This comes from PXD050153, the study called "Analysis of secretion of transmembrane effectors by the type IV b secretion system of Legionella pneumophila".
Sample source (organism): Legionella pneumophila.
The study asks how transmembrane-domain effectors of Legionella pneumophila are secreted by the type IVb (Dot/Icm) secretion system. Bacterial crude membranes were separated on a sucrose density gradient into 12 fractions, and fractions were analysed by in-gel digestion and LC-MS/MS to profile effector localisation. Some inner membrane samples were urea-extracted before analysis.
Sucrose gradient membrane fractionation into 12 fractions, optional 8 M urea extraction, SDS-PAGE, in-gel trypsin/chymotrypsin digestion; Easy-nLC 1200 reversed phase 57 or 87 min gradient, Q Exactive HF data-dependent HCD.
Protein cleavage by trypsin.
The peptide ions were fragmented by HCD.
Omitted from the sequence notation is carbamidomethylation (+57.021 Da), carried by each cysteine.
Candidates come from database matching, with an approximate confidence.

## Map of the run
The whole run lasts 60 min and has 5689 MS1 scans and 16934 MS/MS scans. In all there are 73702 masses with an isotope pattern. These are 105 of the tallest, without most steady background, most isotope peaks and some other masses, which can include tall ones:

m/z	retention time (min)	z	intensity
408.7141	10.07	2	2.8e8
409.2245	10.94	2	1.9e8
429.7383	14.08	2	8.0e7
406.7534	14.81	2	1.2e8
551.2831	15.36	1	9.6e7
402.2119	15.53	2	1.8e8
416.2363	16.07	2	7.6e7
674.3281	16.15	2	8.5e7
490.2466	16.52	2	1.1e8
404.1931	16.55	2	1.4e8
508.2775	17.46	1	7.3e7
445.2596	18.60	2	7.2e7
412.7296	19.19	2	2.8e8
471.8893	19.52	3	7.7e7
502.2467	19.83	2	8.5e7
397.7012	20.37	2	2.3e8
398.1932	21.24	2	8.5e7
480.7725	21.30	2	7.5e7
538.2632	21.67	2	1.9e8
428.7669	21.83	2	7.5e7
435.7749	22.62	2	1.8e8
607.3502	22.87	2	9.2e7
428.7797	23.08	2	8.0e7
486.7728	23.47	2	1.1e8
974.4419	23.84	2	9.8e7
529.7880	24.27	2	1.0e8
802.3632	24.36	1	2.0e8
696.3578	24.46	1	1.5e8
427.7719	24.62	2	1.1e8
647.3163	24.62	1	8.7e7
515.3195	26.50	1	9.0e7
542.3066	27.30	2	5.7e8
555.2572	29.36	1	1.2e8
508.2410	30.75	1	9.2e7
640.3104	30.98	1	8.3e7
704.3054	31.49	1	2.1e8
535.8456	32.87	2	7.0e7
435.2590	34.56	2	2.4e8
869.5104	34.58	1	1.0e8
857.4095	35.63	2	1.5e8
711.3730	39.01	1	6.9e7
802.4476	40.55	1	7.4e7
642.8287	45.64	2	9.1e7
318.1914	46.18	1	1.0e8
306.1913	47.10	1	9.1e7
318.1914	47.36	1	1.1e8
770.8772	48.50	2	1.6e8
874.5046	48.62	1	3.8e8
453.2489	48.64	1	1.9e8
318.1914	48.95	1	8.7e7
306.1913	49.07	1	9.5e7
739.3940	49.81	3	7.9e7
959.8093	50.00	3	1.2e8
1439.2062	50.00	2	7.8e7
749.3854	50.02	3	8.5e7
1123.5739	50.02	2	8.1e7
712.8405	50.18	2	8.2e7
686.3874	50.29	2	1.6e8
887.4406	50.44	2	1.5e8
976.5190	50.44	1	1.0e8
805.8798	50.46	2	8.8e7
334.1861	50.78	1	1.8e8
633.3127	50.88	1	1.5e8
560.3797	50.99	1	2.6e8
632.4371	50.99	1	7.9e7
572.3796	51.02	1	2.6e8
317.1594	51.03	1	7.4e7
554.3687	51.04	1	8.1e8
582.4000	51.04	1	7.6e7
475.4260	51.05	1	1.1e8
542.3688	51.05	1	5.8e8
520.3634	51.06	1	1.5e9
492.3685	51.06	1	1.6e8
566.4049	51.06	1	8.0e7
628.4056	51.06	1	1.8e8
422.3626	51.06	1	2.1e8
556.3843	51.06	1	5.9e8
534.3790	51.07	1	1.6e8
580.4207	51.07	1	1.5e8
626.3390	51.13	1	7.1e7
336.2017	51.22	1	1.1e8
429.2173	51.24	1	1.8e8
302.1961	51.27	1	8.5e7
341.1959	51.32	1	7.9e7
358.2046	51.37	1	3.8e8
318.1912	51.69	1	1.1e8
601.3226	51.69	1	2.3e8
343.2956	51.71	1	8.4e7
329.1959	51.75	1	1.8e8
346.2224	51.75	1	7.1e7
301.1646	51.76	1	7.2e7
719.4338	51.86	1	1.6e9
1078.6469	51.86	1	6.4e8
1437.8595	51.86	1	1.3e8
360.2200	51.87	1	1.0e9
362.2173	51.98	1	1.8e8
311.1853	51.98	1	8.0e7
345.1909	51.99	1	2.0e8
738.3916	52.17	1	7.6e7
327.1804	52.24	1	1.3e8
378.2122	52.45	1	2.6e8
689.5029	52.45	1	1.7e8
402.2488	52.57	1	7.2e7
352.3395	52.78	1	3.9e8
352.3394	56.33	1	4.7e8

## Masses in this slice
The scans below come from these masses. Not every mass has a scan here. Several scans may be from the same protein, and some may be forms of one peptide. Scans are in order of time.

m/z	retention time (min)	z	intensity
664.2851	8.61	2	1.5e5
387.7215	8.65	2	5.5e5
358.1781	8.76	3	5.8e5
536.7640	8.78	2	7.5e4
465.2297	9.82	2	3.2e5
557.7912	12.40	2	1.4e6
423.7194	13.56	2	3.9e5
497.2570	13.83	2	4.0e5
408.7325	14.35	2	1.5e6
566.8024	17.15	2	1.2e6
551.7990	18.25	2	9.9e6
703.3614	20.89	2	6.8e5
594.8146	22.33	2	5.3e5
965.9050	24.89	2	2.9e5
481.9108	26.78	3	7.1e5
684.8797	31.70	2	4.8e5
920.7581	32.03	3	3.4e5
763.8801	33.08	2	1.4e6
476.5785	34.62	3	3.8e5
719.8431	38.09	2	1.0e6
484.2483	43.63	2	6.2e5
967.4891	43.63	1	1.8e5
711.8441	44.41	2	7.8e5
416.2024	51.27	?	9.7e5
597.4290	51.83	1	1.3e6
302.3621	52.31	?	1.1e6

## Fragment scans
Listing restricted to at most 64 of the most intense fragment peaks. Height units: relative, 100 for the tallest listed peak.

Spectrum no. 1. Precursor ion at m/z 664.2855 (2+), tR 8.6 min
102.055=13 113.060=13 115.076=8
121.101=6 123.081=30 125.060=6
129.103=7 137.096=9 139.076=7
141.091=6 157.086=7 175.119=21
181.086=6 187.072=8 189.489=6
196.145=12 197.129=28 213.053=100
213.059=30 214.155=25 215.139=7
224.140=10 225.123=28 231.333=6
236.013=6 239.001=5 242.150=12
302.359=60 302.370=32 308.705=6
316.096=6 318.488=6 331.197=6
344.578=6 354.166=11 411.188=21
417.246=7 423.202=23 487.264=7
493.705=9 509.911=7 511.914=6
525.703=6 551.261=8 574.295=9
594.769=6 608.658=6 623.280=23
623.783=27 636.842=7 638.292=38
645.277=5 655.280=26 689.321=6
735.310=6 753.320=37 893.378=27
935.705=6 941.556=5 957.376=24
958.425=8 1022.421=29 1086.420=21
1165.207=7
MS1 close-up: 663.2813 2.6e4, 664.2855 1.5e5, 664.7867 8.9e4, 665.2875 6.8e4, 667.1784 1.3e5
Best match: QLEGM[Oxidation]DSQTM[Oxidation]R
Reliability: confident
Protein: Alanine--tRNA ligase (alaS, Q5ZUJ9)
Identified fragments: 102.055 (E immonium); 175.119 (y1); 214.155 (a2); 224.140 (b2-H2O); 225.123 (b2-NH3); 242.150 (b2); 354.166 (b3-NH3); 411.188 (b4-NH3); 423.202 (y3); 487.264 (y4-CH4SO); 551.261 (y4); 574.295 (y5-CH4SO); 638.292 (y5); 655.280 (parent-H2O++); 689.321 (y6-CH4SO); 735.310 (y6-H2O); 753.320 (y6); 893.378 (y8-CH4SO); 957.376 (y8); 1022.421 (y9-CH4SO); 1086.420 (y9)

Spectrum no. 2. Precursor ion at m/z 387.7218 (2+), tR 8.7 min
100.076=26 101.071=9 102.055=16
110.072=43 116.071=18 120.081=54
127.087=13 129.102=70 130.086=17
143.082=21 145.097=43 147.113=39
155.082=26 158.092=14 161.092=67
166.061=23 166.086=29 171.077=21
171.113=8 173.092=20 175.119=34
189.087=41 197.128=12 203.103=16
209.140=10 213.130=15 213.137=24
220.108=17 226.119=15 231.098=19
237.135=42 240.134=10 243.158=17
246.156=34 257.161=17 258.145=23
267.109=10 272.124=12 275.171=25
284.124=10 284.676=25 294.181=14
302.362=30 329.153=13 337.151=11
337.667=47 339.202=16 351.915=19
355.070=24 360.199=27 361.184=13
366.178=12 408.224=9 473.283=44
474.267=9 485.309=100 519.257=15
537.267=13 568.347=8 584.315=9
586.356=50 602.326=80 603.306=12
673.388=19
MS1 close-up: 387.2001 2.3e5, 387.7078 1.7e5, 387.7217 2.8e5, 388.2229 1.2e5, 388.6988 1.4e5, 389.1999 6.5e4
Best match: TSTPIQK
Reliability: probable
Protein: SPOR domain-containing protein (JBJ86_09655, A0AAN5T0Z7)
Identified fragments: 101.071 (Q immonium); 129.102 (y1-H2O); 130.086 (y1-NH3); 147.113 (y1); 161.092 (a2); 171.077 (b2-H2O); 189.087 (b2); 243.158 (y4++); 257.161 (y2-H2O); 258.145 (y2-NH3); 272.124 (b3-H2O); 275.171 (y2); 284.676 (y5-H2O++); 339.202 (internal-PIQ); 485.309 (y4); 568.347 (y5-H2O); 586.356 (y5); 673.388 (y6)

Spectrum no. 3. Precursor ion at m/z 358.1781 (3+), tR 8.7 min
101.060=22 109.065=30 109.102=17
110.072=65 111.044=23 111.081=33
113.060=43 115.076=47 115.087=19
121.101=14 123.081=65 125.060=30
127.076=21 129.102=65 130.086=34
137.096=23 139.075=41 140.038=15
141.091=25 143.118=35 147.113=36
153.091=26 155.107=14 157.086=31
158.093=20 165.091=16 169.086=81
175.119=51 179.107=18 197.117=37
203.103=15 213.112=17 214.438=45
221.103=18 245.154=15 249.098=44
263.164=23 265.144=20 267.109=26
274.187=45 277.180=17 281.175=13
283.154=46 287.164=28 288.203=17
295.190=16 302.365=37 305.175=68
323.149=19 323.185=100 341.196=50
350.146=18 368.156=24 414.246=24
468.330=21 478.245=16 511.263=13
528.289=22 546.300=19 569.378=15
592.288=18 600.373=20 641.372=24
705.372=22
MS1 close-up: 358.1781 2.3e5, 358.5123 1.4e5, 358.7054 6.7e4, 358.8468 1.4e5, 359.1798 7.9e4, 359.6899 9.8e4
Best match: TEHLNGM[Oxidation]VR
Reliability: confident
Protein: SPOR domain-containing protein (JBJ86_09655, A0AAN5T0Z7)
Identified fragments: 110.072 (H immonium); 158.093 (y1-NH3); 175.119 (y1); 203.103 (a2); 274.187 (y2); 350.146 (b3-H2O); 368.156 (b3); 414.246 (y4-CH4SO); 478.245 (y4); 528.289 (y5-CH4SO); 592.288 (y5); 641.372 (y6-CH4SO); 705.372 (y6)

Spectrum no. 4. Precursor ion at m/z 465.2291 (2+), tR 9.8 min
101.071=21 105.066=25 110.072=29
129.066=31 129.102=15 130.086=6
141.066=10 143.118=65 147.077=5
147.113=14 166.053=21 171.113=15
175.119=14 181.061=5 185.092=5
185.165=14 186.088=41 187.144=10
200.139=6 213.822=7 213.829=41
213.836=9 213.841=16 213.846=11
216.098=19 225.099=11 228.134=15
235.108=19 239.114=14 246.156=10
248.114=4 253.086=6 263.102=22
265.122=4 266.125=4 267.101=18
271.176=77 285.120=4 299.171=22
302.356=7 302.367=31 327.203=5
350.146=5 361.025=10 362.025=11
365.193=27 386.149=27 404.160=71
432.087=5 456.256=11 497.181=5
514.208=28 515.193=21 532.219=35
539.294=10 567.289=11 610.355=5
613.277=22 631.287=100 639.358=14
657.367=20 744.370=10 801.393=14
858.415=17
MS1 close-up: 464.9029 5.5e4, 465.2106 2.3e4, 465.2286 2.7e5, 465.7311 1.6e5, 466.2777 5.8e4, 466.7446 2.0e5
Best match: AGGIVQHTM[Oxidation]
Reliability: confident
Protein: Large ribosomal subunit protein bL25 (rplY, Q5ZS67)
Identified fragments: 101.071 (a2); 110.072 (H immonium); 129.066 (b2); 143.118 (internal-GI-CO); 166.053 (y1); 171.113 (internal-GI); 186.088 (b3); 200.139 (internal-VQ-CO); 228.134 (internal-VQ); 239.114 (internal-HT); 266.125 (internal-QH); 267.101 (y2); 271.176 (a4); 299.171 (b4); 327.203 (internal-GGIV); 365.193 (internal-VQH); 386.149 (y3-H2O); 404.160 (y3); 514.208 (y4-H2O); 515.193 (y4-NH3); 532.219 (y4); 567.289 (y5-CH4SO); 613.277 (y5-H2O); 631.287 (y5); 744.370 (y6); 801.393 (y7); 858.415 (y8)

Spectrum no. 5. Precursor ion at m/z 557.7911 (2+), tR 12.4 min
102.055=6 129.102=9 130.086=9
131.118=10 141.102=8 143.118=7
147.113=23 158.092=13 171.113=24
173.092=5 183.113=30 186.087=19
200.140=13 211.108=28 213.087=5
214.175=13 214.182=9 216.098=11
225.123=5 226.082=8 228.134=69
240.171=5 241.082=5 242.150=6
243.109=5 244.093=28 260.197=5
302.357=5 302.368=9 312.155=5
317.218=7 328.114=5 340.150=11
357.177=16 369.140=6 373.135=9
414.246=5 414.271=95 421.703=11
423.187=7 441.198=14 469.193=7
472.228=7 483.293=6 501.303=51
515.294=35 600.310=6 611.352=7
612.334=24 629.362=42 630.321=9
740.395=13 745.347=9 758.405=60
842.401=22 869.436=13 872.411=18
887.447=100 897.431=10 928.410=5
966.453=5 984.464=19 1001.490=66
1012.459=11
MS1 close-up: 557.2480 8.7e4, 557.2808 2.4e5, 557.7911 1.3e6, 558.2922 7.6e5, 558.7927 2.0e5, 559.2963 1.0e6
Best match: INEEQSPGIK
Reliability: confident
Protein: Large ribosomal subunit protein bL25 (rplY, Q5ZS67)
Identified fragments: 102.055 (E immonium); 129.102 (y1-H2O); 130.086 (y1-NH3); 143.118 (internal-GI-CO); 147.113 (y1); 171.113 (internal-GI); 200.140 (a2); 211.108 (b2-NH3); 216.098 (internal-QS); 226.082 (internal-NE-H2O); 228.134 (b2); 242.150 (y5-H2O++); 244.093 (internal-NE); 260.197 (y2); 317.218 (y3); 340.150 (b3-NH3); 357.177 (b3); 373.135 (internal-NEE); 414.271 (y4); 469.193 (b4-NH3); 483.293 (y5-H2O); 501.303 (y5); 611.352 (y6-H2O); 612.334 (y6-NH3); 629.362 (y6); 740.395 (y7-H2O); 758.405 (y7); 869.436 (y8-H2O); 887.447 (y8); 984.464 (y9-NH3); 1001.490 (y9)

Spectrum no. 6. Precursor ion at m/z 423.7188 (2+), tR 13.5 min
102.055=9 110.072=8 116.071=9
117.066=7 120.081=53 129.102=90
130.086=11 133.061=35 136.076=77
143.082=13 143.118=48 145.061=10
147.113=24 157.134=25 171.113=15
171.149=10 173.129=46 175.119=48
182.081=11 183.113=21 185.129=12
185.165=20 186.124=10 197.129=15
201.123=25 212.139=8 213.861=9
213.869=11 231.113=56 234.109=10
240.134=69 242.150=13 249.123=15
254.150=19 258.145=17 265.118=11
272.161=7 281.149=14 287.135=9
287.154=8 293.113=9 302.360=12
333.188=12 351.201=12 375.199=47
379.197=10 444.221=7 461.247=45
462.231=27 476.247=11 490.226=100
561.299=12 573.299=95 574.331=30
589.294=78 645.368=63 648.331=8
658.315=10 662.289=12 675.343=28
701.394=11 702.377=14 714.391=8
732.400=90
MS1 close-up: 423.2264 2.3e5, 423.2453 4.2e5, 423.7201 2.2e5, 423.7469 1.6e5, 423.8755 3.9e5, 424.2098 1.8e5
Best match: GSLVDAER
Reliability: confident
Protein: Alanine--tRNA ligase (alaS, Q5ZUJ9)
Identified fragments: 102.055 (E immonium); 117.066 (a2); 145.061 (b2); 175.119 (y1); 240.134 (b3-H2O); 258.145 (b3); 287.135 (y2-NH3); 375.199 (y3); 490.226 (y4); 589.294 (y5); 702.377 (y6)
Probable second peptide in the scan: ISALSQAR, 2+, precursor 423.25. Ions: 201.123 (b2); 272.161 (b3); 461.247 (y4); 574.331 (y5); 645.368 (y6); 732.400 (y7)

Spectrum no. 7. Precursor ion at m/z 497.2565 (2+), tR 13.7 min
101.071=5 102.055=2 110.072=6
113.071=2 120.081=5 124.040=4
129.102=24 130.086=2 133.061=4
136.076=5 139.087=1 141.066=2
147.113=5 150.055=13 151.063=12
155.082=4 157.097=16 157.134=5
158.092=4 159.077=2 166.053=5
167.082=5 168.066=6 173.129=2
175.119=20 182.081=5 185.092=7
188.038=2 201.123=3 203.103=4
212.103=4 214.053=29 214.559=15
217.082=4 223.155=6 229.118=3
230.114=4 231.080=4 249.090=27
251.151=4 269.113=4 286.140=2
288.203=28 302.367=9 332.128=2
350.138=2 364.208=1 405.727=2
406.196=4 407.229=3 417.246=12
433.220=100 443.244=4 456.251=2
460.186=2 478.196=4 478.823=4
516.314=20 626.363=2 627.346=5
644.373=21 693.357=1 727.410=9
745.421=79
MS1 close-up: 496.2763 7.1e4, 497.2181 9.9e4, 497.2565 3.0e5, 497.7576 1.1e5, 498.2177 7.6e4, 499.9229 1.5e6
Best match: TM[Oxidation]TQVEIR
Reliability: confident
Protein: Large ribosomal subunit protein bL25 (rplY, Q5ZS67)
Identified fragments: 101.071 (Q immonium); 102.055 (E immonium); 158.092 (y1-NH3); 175.119 (y1); 185.092 (b2-CH4SO); 201.123 (internal-VE-CO); 212.103 (internal-TQ-H2O); 229.118 (internal-VE); 230.114 (internal-TQ); 231.080 (b2-H2O); 249.090 (b2); 286.140 (b3-CH4SO); 288.203 (y2); 332.128 (b3-H2O); 350.138 (b3); 364.208 (y6-H2O++); 417.246 (y3); 460.186 (b4-H2O); 478.196 (b4); 516.314 (y4); 626.363 (y5-H2O); 627.346 (y5-NH3); 644.373 (y5); 727.410 (y6-H2O); 745.421 (y6)

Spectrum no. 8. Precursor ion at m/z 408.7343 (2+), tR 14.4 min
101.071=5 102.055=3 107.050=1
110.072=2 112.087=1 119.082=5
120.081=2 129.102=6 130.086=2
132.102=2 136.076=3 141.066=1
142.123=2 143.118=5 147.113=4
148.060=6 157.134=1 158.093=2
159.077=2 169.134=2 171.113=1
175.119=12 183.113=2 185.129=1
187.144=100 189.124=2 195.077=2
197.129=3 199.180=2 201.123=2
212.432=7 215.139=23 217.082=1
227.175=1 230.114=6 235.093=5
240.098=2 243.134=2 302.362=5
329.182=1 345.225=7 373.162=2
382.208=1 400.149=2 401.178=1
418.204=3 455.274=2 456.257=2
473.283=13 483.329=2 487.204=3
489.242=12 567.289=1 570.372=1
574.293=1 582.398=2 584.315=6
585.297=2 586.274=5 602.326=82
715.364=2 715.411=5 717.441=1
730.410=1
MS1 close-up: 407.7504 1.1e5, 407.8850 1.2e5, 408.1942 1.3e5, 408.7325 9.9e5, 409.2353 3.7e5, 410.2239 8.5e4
Best match: TLEQGLR
Reliability: probable
Protein: Alanine--tRNA ligase (alaS, Q5ZUJ9)
Identified fragments: 101.071 (Q immonium); 102.055 (E immonium); 112.087 (R-NH3 immonium); 143.118 (internal-GL-CO); 158.093 (y1-NH3); 171.113 (internal-GL); 175.119 (y1); 187.144 (a2); 197.129 (b2-H2O); 215.139 (b2); 243.134 (internal-LE); 345.225 (y3); 455.274 (y4-H2O); 456.257 (y4-NH3); 473.283 (y4); 584.315 (y5-H2O); 585.297 (y5-NH3); 602.326 (y5); 715.411 (y6)

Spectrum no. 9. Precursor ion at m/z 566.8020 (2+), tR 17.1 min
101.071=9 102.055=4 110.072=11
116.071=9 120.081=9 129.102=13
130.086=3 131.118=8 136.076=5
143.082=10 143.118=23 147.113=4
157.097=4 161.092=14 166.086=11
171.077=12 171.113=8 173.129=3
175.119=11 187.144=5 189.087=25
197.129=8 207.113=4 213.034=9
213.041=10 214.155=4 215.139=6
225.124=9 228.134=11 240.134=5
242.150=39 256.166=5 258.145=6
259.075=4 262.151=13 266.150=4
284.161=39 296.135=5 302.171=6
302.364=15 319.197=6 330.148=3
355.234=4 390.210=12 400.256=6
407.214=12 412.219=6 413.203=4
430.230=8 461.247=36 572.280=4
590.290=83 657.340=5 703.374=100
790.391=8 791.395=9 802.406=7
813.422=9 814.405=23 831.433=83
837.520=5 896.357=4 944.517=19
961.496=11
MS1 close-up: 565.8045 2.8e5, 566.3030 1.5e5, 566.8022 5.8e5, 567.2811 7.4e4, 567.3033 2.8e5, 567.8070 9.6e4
Best match: STIQLEAQSR
Reliability: confident
Protein: Large ribosomal subunit protein bL25 (rplY, Q5ZS67)
Identified fragments: 101.071 (Q immonium); 102.055 (E immonium); 161.092 (a2); 171.077 (b2-H2O); 175.119 (y1); 187.144 (internal-TI-CO); 189.087 (b2); 197.129 (internal-TI-H2O); 214.155 (internal-IQ-CO); 215.139 (internal-TI); 242.150 (internal-IQ); 262.151 (y2); 284.161 (b3-H2O); 302.171 (b3); 355.234 (internal-IQL); 390.210 (y3); 407.214 (y7-H2O++); 412.219 (b4-H2O); 413.203 (b4-NH3); 430.230 (b4); 461.247 (y4); 572.280 (y5-H2O); 590.290 (y5); 703.374 (y6); 813.422 (y7-H2O); 814.405 (y7-NH3); 831.433 (y7); 944.517 (y8)

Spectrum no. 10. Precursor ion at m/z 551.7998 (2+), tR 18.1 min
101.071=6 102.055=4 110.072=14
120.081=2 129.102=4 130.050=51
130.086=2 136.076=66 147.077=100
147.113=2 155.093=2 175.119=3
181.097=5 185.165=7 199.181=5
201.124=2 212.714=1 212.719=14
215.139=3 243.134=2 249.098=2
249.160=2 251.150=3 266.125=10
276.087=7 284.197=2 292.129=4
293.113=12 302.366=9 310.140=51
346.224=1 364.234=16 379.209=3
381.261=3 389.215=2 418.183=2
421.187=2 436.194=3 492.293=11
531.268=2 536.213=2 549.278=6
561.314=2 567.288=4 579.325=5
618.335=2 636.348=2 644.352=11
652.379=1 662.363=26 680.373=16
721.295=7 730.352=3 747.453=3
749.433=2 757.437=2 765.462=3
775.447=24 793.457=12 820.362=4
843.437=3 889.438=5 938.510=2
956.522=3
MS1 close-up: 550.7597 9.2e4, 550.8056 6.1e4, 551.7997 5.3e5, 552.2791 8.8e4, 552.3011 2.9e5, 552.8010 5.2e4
Best match: ILHQSTIYQ
Reliability: confident
Protein: MFS transporter (O6C86_13200, A0AAP3HFQ5)
Identified fragments: 101.071 (Q immonium); 110.072 (H immonium); 130.050 (y1-NH3); 136.076 (Y immonium); 147.077 (y1); 199.181 (a2); 215.139 (internal-TI); 251.150 (internal-LH); 266.125 (internal-HQ); 292.129 (y2-H2O); 293.113 (y2-NH3); 310.140 (y2); 346.224 (b3-H2O); 364.234 (b3); 379.209 (internal-LHQ); 492.293 (b4); 561.314 (b5-H2O); 579.325 (b5); 652.379 (a6); 662.363 (b6-H2O); 680.373 (b6); 765.462 (a7); 775.447 (b7-H2O); 793.457 (b7); 938.510 (b8-H2O); 956.522 (b8)

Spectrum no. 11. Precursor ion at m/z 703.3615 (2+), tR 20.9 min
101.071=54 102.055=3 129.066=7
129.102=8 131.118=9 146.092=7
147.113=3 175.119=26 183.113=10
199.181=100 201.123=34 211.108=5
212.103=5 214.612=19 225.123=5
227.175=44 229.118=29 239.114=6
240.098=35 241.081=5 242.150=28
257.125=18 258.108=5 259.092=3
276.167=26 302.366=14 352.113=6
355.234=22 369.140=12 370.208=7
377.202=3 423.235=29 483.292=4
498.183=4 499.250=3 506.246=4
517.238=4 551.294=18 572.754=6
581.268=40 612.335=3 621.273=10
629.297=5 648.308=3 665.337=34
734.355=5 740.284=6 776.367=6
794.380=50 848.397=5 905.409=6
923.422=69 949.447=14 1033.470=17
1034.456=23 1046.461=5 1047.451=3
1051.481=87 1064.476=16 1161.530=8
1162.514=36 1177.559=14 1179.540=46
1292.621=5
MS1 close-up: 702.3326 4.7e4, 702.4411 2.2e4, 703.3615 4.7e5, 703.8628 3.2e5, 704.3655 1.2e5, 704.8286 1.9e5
Best match: ILQQEENQFTR
Reliability: confident
Protein: Alanine--tRNA ligase (alaS, Q5ZUJ9)
Identified fragments: 101.071 (Q immonium); 102.055 (E immonium); 175.119 (y1); 199.181 (a2); 227.175 (b2); 240.098 (internal-QE-H2O); 241.081 (internal-EE-H2O); 242.150 (internal-LQ); 257.125 (internal-QQ); 258.108 (internal-QE); 259.092 (internal-EE); 276.167 (y2); 355.234 (b3); 370.208 (internal-LQQ); 423.235 (y3); 483.292 (b4); 499.250 (internal-LQQE); 517.238 (y8-H2O++); 551.294 (y4); 581.268 (y9-H2O++); 612.335 (b5); 648.308 (y5-NH3); 665.337 (y5); 776.367 (y6-H2O); 794.380 (y6); 905.409 (y7-H2O); 923.422 (y7); 1033.470 (y8-H2O); 1034.456 (y8-NH3); 1051.481 (y8); 1161.530 (y9-H2O); 1162.514 (y9-NH3); 1179.540 (y9); 1292.621 (y10)
Probable second peptide in the scan: EVIDTNIDETEK, 2+, precursor 703.34. Ions: 147.113 (y1); 229.118 (b2); 377.202 (y3); 506.246 (y4); 621.273 (y5); 734.355 (y6); 848.397 (y7); 949.447 (y8); 1064.476 (y9); 1177.559 (y10)

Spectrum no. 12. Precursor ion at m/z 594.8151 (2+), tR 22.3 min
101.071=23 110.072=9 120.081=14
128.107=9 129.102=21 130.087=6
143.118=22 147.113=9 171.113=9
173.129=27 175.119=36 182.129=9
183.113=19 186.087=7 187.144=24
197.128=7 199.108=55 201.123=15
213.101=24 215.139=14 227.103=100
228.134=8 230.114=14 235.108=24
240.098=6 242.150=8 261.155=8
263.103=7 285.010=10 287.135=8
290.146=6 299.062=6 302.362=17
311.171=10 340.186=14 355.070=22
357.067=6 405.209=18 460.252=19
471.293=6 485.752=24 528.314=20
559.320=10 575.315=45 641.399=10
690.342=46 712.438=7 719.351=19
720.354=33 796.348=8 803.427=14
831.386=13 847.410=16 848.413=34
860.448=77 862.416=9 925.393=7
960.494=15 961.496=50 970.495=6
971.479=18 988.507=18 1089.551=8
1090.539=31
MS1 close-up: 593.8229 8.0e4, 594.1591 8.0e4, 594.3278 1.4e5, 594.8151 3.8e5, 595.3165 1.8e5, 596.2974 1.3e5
Best match: VTQGLDGLTER
Reliability: confident
Protein: Probable fructose-bisphosphate aldolase class 1 (fda, A0A378KD26)
Identified fragments: 101.071 (Q immonium); 173.129 (a2); 175.119 (y1); 183.113 (b2-H2O); 201.123 (b2); 287.135 (y2-NH3); 311.171 (b3-H2O); 405.209 (y3); 485.752 (y9-H2O++); 575.315 (y5); 690.342 (y6); 803.427 (y7); 860.448 (y8); 970.495 (y9-H2O); 971.479 (y9-NH3); 988.507 (y9); 1089.551 (y10)

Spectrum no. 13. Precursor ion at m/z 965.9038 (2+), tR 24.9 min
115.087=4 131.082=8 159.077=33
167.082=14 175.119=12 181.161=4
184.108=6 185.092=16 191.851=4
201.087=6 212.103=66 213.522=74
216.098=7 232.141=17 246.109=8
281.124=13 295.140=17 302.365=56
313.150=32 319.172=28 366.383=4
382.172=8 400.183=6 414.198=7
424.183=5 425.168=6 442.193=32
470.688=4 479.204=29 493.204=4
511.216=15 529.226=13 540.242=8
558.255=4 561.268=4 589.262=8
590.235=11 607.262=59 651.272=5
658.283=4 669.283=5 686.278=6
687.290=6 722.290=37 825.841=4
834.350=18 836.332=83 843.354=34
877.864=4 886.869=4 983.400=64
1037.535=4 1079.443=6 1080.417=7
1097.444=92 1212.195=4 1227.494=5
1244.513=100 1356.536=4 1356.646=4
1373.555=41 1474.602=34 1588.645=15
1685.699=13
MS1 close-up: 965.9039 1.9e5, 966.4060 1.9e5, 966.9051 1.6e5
Best match: SASPNTEFNFNDQCSGR
Reliability: confident
Protein: Dot/Icm T4SS effector LegT (legT, A0AAN5PHD3)
Identified fragments: 131.082 (a2); 159.077 (b2); 167.082 (internal-SP-H2O); 175.119 (y1); 184.108 (internal-PN-CO); 185.092 (internal-SP); 212.103 (internal-PN); 216.098 (internal-NT); 232.141 (y2); 246.109 (b3); 295.140 (internal-PNT-H2O); 313.150 (internal-PNT); 319.172 (y3); 400.183 (internal-SPNT); 442.193 (internal-PNTE); 479.204 (y4); 540.242 (b6-H2O); 558.255 (b6); 589.262 (internal-PNTEF); 590.235 (y5-NH3); 607.262 (y5); 669.283 (b7-H2O); 687.290 (b7); 722.290 (y6); 836.332 (y7); 843.354 (y14++); 877.864 (y15-H2O++); 886.869 (y15++); 983.400 (y8); 1079.443 (y9-H2O); 1080.417 (y9-NH3); 1097.444 (y9); 1227.494 (y10-NH3); 1244.513 (y10); 1356.536 (y11-NH3); 1373.555 (y11); 1474.602 (y12); 1588.645 (y13); 1685.699 (y14)

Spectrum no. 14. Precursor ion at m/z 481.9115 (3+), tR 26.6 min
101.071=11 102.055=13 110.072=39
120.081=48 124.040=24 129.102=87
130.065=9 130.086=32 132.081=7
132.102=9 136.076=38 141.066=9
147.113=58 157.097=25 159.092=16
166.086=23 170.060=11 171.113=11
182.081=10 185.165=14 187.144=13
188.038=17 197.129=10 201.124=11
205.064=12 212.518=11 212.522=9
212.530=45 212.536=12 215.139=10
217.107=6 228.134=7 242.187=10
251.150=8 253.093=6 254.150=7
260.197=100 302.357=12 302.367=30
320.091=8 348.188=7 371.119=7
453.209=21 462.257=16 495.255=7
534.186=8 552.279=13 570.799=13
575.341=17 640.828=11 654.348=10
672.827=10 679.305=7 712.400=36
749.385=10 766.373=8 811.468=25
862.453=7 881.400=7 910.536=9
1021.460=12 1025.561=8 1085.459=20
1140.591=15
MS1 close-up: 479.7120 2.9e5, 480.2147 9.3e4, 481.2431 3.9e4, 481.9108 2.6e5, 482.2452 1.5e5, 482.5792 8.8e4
Best match: VGM[Oxidation]DDVVHLSDLK
Reliability: confident
Protein: Large ribosomal subunit protein bL25 (rplY, Q5ZS67)
Identified fragments: 110.072 (H immonium); 129.102 (a2); 130.086 (y1-NH3); 147.113 (y1); 157.097 (b2); 201.124 (internal-LS); 205.064 (internal-GM[Oxidation]); 242.187 (y2-H2O); 251.150 (internal-HL); 260.197 (y2); 320.091 (internal-GM[Oxidation]D); 348.188 (y6-NH3++); 453.209 (internal-HLSD); 462.257 (y4); 534.186 (b5); 570.799 (y10++); 575.341 (y5); 640.828 (y12-CH4SO++); 672.827 (y12++); 712.400 (y6); 811.468 (y7); 910.536 (y8); 1025.561 (y9); 1140.591 (y10)

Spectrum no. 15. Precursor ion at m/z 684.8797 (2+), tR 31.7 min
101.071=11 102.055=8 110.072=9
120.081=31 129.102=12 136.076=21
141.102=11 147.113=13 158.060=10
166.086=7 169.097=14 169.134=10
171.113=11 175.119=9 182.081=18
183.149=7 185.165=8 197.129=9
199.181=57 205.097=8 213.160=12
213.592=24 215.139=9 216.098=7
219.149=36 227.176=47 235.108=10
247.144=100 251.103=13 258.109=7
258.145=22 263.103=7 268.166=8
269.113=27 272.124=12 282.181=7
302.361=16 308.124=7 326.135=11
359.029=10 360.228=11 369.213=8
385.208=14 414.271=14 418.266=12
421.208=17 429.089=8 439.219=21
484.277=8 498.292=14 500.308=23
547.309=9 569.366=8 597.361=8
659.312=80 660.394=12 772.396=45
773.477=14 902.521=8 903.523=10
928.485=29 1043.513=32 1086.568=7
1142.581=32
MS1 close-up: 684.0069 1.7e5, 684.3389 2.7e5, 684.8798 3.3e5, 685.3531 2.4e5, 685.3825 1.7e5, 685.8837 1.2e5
Best match: LIVDGVLPSNEGR
Reliability: confident
Protein: Alanine--tRNA ligase (alaS, Q5ZUJ9)
Identified fragments: 102.055 (E immonium); 175.119 (y1); 199.181 (a2); 227.176 (b2); 272.124 (internal-VDG); 385.208 (internal-IVDG); 498.292 (b5); 569.366 (a6); 597.361 (b6); 659.312 (y6); 772.396 (y7); 928.485 (y9); 1043.513 (y10); 1142.581 (y11)

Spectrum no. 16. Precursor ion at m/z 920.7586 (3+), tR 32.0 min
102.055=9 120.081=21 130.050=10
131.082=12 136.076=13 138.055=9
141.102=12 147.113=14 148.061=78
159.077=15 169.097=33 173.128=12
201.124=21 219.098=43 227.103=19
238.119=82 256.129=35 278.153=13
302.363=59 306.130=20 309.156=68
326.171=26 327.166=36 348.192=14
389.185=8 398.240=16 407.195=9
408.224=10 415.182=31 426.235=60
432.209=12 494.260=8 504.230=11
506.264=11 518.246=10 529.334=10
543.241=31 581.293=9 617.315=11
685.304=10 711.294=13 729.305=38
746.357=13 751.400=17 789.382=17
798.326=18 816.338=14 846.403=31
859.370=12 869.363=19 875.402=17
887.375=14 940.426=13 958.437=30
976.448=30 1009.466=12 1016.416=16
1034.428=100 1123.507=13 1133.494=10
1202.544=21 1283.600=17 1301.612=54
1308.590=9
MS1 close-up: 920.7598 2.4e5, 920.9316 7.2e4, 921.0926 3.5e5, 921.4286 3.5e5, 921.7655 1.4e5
Best match: VSSTELEETPEVPASAVPTTDQGESAE
Reliability: probable
Protein: Large ribosomal subunit protein bL25 (rplY, Q5ZS67)
Identified fragments: 102.055 (E immonium); 130.050 (y1-H2O); 148.061 (y1); 169.097 (b2-H2O); 219.098 (y2); 256.129 (b3-H2O); 306.130 (y3); 326.171 (internal-PEV); 327.166 (internal-PASA); 415.182 (internal-PTTD); 426.235 (internal-PASAV); 494.260 (internal-PEVPA); 504.230 (b5); 543.241 (internal-PTTDQ); 581.293 (internal-PEVPAS); 617.315 (b6); 746.357 (b7); 875.402 (b8); 958.437 (b9-H2O); 976.448 (b9); 1016.416 (y10-H2O); 1034.428 (y10); 1133.494 (y11); 1202.544 (b11); 1283.600 (b12-H2O); 1301.612 (b12)

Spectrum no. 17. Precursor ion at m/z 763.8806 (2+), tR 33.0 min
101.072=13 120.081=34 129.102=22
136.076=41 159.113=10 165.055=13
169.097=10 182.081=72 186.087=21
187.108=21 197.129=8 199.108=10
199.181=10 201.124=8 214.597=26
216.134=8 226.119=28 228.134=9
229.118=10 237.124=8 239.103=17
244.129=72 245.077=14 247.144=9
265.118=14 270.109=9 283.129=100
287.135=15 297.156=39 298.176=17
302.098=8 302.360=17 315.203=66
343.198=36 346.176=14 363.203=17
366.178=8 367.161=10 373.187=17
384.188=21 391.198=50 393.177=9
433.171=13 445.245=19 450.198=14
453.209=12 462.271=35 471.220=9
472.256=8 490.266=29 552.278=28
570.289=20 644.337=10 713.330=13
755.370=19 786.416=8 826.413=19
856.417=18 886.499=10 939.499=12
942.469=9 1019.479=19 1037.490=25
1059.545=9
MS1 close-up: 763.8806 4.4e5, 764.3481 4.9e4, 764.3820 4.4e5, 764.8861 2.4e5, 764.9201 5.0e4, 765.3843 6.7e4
Best match: VSGVFPAQSSVGQTY
Reliability: confident
Protein: Dot/Icm T4SS effector LegT (legT, A0AAN5PHD3)
Identified fragments: 101.072 (Q immonium); 120.081 (F immonium); 136.076 (Y immonium); 159.113 (a2); 169.097 (b2-H2O); 182.081 (y1); 186.087 (internal-GQ); 187.108 (b2); 216.134 (a3); 226.119 (b3-H2O); 244.129 (b3); 247.144 (internal-VF); 265.118 (y2-H2O); 283.129 (y2); 287.135 (internal-AQS); 297.156 (internal-PAQ); 315.203 (a4); 343.198 (b4); 384.188 (internal-PAQS); 391.198 (internal-SGVF); 393.177 (y3-H2O); 450.198 (y4-H2O); 462.271 (a5); 471.220 (internal-PAQSS); 472.256 (b5-H2O); 490.266 (b5); 570.289 (internal-PAQSSV); 755.370 (parent-NH3++); 786.416 (b8); 856.417 (b9-NH3); 942.469 (b10-H2O); 1019.479 (y10-H2O); 1037.490 (y10); 1059.545 (b11)

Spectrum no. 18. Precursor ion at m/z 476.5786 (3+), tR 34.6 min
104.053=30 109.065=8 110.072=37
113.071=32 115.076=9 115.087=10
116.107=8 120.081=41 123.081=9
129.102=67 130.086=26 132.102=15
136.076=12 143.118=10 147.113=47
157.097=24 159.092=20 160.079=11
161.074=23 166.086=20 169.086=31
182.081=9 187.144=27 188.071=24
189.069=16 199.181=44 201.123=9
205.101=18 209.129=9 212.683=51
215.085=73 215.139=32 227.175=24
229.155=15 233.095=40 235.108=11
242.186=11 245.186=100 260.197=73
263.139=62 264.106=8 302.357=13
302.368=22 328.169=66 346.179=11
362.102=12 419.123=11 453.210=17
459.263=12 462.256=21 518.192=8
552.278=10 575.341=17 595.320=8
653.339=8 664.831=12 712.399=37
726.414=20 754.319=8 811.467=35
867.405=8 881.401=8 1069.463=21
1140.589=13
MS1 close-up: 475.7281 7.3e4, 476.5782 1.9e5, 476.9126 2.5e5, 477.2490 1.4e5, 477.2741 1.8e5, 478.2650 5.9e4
Against scan 14, the neutral mass is about 16.00 Da lighter. Shared peaks include that scan's b2, y1, y2, y4, y5, y6, y7 and y10. Moved by the same mass, divided by the ion's charge: scan 14's b5 to 518.192, y12++ to 664.831.
Best match: VGMDDVVHLSDLK
Reliability: confident
Protein: Large ribosomal subunit protein bL25 (rplY, Q5ZS67)
Identified fragments: 104.053 (M immonium); 110.072 (H immonium); 129.102 (a2); 130.086 (y1-NH3); 147.113 (y1); 157.097 (b2); 242.186 (y2-H2O); 260.197 (y2); 362.102 (internal-MDD); 419.123 (internal-GMDD); 453.210 (internal-HLSD); 462.256 (y4); 518.192 (b5); 575.341 (y5); 664.831 (y12++); 712.399 (y6); 811.467 (y7); 1140.589 (y10)

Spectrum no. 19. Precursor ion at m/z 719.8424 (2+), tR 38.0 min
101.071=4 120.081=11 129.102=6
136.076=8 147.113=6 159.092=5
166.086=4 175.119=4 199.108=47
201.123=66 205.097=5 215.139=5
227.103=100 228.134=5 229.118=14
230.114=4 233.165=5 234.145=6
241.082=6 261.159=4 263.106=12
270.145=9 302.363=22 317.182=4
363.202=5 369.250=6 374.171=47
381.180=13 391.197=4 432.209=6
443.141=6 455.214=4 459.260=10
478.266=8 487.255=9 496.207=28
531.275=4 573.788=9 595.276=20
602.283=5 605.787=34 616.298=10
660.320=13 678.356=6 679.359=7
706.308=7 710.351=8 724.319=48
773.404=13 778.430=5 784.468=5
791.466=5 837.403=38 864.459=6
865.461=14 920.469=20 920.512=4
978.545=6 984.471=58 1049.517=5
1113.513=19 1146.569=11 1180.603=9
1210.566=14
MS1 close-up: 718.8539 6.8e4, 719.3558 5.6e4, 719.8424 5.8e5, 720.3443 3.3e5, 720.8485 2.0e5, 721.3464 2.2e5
Best match: DLPEFIEVDM[Oxidation]SK
Reliability: confident
Protein: Large ribosomal subunit protein bL25 (rplY, Q5ZS67)
Identified fragments: 120.081 (F immonium); 129.102 (y1-H2O); 147.113 (y1); 199.108 (internal-PE-CO); 201.123 (a2); 227.103 (internal-PE); 229.118 (b2); 233.165 (internal-FI-CO); 234.145 (y2); 261.159 (internal-FI); 317.182 (y3-CH4SO); 374.171 (internal-PEF); 381.180 (y3); 432.209 (y4-CH4SO); 455.214 (b4); 487.255 (internal-LPEF); 496.207 (y4); 531.275 (y5-CH4SO); 573.788 (y10-CH4SO++); 595.276 (y5); 602.283 (b5); 605.787 (y10++); 616.298 (internal-PEFIE); 660.320 (y6-CH4SO); 706.308 (y6-H2O); 724.319 (y6); 773.404 (y7-CH4SO); 837.403 (y7); 920.469 (y8-CH4SO); 984.471 (y8); 1049.517 (y9-CH4SO); 1113.513 (y9); 1146.569 (y10-CH4SO); 1210.566 (y10)

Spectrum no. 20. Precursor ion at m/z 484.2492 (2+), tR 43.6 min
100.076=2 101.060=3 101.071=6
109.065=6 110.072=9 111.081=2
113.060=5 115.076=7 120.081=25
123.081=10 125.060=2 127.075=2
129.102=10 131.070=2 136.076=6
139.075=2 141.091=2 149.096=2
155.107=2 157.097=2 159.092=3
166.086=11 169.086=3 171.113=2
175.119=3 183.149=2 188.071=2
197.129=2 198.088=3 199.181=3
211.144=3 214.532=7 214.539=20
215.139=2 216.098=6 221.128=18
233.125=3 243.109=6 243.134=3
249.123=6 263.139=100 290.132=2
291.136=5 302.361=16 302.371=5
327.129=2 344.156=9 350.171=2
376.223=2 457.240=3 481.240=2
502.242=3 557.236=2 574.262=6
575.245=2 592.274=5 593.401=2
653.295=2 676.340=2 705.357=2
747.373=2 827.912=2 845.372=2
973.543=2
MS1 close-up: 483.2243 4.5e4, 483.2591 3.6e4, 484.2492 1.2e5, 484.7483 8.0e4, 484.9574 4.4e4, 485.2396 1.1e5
Best match: TFTNQLPF
Reliability: confident
Protein: Dot/Icm T4SS effector LegT (legT, A0AAN5PHD3)
Identified fragments: 101.071 (Q immonium); 120.081 (F immonium); 166.086 (y1); 183.149 (internal-LP-CO); 198.088 (internal-TN-H2O); 211.144 (internal-LP); 216.098 (internal-TN); 221.128 (a2); 243.109 (internal-NQ); 249.123 (b2); 263.139 (y2); 344.156 (internal-TNQ); 350.171 (b3); 376.223 (y3); 457.240 (internal-TNQL); 574.262 (b5-H2O); 575.245 (b5-NH3); 592.274 (b5); 705.357 (b6)

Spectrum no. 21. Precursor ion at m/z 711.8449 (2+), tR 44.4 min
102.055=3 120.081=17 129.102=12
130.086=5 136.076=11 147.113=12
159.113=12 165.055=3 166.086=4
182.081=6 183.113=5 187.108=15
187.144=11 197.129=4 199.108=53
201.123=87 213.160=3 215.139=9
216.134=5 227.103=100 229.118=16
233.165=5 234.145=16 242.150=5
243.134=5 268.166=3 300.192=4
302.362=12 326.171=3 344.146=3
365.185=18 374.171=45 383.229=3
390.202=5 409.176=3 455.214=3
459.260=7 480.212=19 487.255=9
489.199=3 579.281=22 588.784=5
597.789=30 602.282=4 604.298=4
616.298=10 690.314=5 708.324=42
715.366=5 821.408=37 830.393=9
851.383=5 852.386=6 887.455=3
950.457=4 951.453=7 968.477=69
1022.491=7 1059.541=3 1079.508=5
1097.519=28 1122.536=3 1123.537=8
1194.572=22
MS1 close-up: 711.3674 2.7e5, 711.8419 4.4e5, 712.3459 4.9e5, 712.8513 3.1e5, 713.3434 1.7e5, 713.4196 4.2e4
Compared with scan 19, the neutral mass is about 15.99 Da lighter. Recurring here: that scan's b2, b4, b5, y1 and y2. Shifted by that mass: that scan's y3 to 365.185, y4 to 480.212, y5 to 579.281, y6 to 708.324, y7 to 821.408.
Best match: DLPEFIEVDMSK
Reliability: confident
Protein: Large ribosomal subunit protein bL25 (rplY, Q5ZS67)
Identified fragments: 102.055 (E immonium); 120.081 (F immonium); 129.102 (y1-H2O); 130.086 (y1-NH3); 147.113 (y1); 199.108 (internal-PE-CO); 201.123 (a2); 215.139 (internal-IE-CO); 216.134 (y2-H2O); 227.103 (internal-PE); 229.118 (b2); 234.145 (y2); 243.134 (internal-IE); 326.171 (b3); 344.146 (internal-EVD); 365.185 (y3); 374.171 (internal-PEF); 390.202 (internal-EFI); 455.214 (b4); 480.212 (y4); 487.255 (internal-LPEF); 579.281 (y5); 588.784 (y10-H2O++); 597.789 (y10++); 602.282 (b5); 616.298 (internal-PEFIE); 690.314 (y6-H2O); 708.324 (y6); 715.366 (b6); 821.408 (y7); 950.457 (y8-H2O); 951.453 (y8-NH3); 968.477 (y8); 1079.508 (y9-H2O); 1097.519 (y9); 1194.572 (y10)
Probable second peptide in the scan: SVITAVEDVVM[Oxidation]DK, 2+, precursor 711.37. Ions: 187.108 (b2); 300.192 (b3); 409.176 (y3); 851.383 (y7); 1122.536 (y10)

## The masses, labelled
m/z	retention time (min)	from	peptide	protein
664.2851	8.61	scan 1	QLEGM[Oxidation]DSQTM[Oxidation]R	alaS
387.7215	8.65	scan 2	TSTPIQK	SPOR domain-containing protein (A0AAN5T0Z7)
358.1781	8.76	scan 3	TEHLNGM[Oxidation]VR	SPOR domain-containing protein (A0AAN5T0Z7)
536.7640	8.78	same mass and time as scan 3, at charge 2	TEHLNGM[Oxidation]VR	SPOR domain-containing protein (A0AAN5T0Z7)
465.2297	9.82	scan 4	AGGIVQHTM[Oxidation]	rplY
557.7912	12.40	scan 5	INEEQSPGIK	rplY
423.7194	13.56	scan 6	GSLVDAER	alaS
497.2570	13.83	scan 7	TM[Oxidation]TQVEIR	rplY
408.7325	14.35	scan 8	TLEQGLR	alaS
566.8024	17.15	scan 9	STIQLEAQSR	rplY
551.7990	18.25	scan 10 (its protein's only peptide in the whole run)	ILHQSTIYQ	MFS transporter (A0AAP3HFQ5) (rests on one peptide)
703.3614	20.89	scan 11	ILQQEENQFTR	alaS
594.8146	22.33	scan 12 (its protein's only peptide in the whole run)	VTQGLDGLTER	fda (rests on one peptide)
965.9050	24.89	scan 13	SASPNTEFNFNDQCSGR	legT
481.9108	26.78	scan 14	VGM[Oxidation]DDVVHLSDLK	rplY
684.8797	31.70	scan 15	LIVDGVLPSNEGR	alaS
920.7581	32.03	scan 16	VSSTELEETPEVPASAVPTTDQGESAE	rplY
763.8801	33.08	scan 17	VSGVFPAQSSVGQTY	legT
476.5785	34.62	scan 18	VGMDDVVHLSDLK	rplY
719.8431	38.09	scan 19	DLPEFIEVDM[Oxidation]SK	rplY
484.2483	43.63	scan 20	TFTNQLPF	legT
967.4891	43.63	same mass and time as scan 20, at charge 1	TFTNQLPF	legT
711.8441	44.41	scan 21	DLPEFIEVDMSK	rplY
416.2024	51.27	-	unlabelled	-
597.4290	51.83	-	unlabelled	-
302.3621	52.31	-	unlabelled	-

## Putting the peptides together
- Scans 1, 6, 8, 11 and 15: 5 peptides of Alanine--tRNA ligase (alaS, Q5ZUJ9). These scans cover residues 283-295, 348-365, 575-582 and 766-776 of its 860 residues.
- Scans 2 and 3: 2 peptides of SPOR domain-containing protein (JBJ86_09655, A0AAN5T0Z7). These scans cover residues 107-113 and 220-228 of its 232 residues.
- Scans 4, 5, 7, 9, 14, 16, 18, 19 and 21: 7 peptides of Large ribosomal subunit protein bL25 (rplY, Q5ZS67). These scans cover residues 2-11, 112-136, 141-165 and 193-219 of its 219 residues.
- Scans 13, 17 and 20: 3 peptides of Dot/Icm T4SS effector LegT (legT, A0AAN5PHD3). These scans cover residues 56-70, 75-82 and 93-109 of its 821 residues.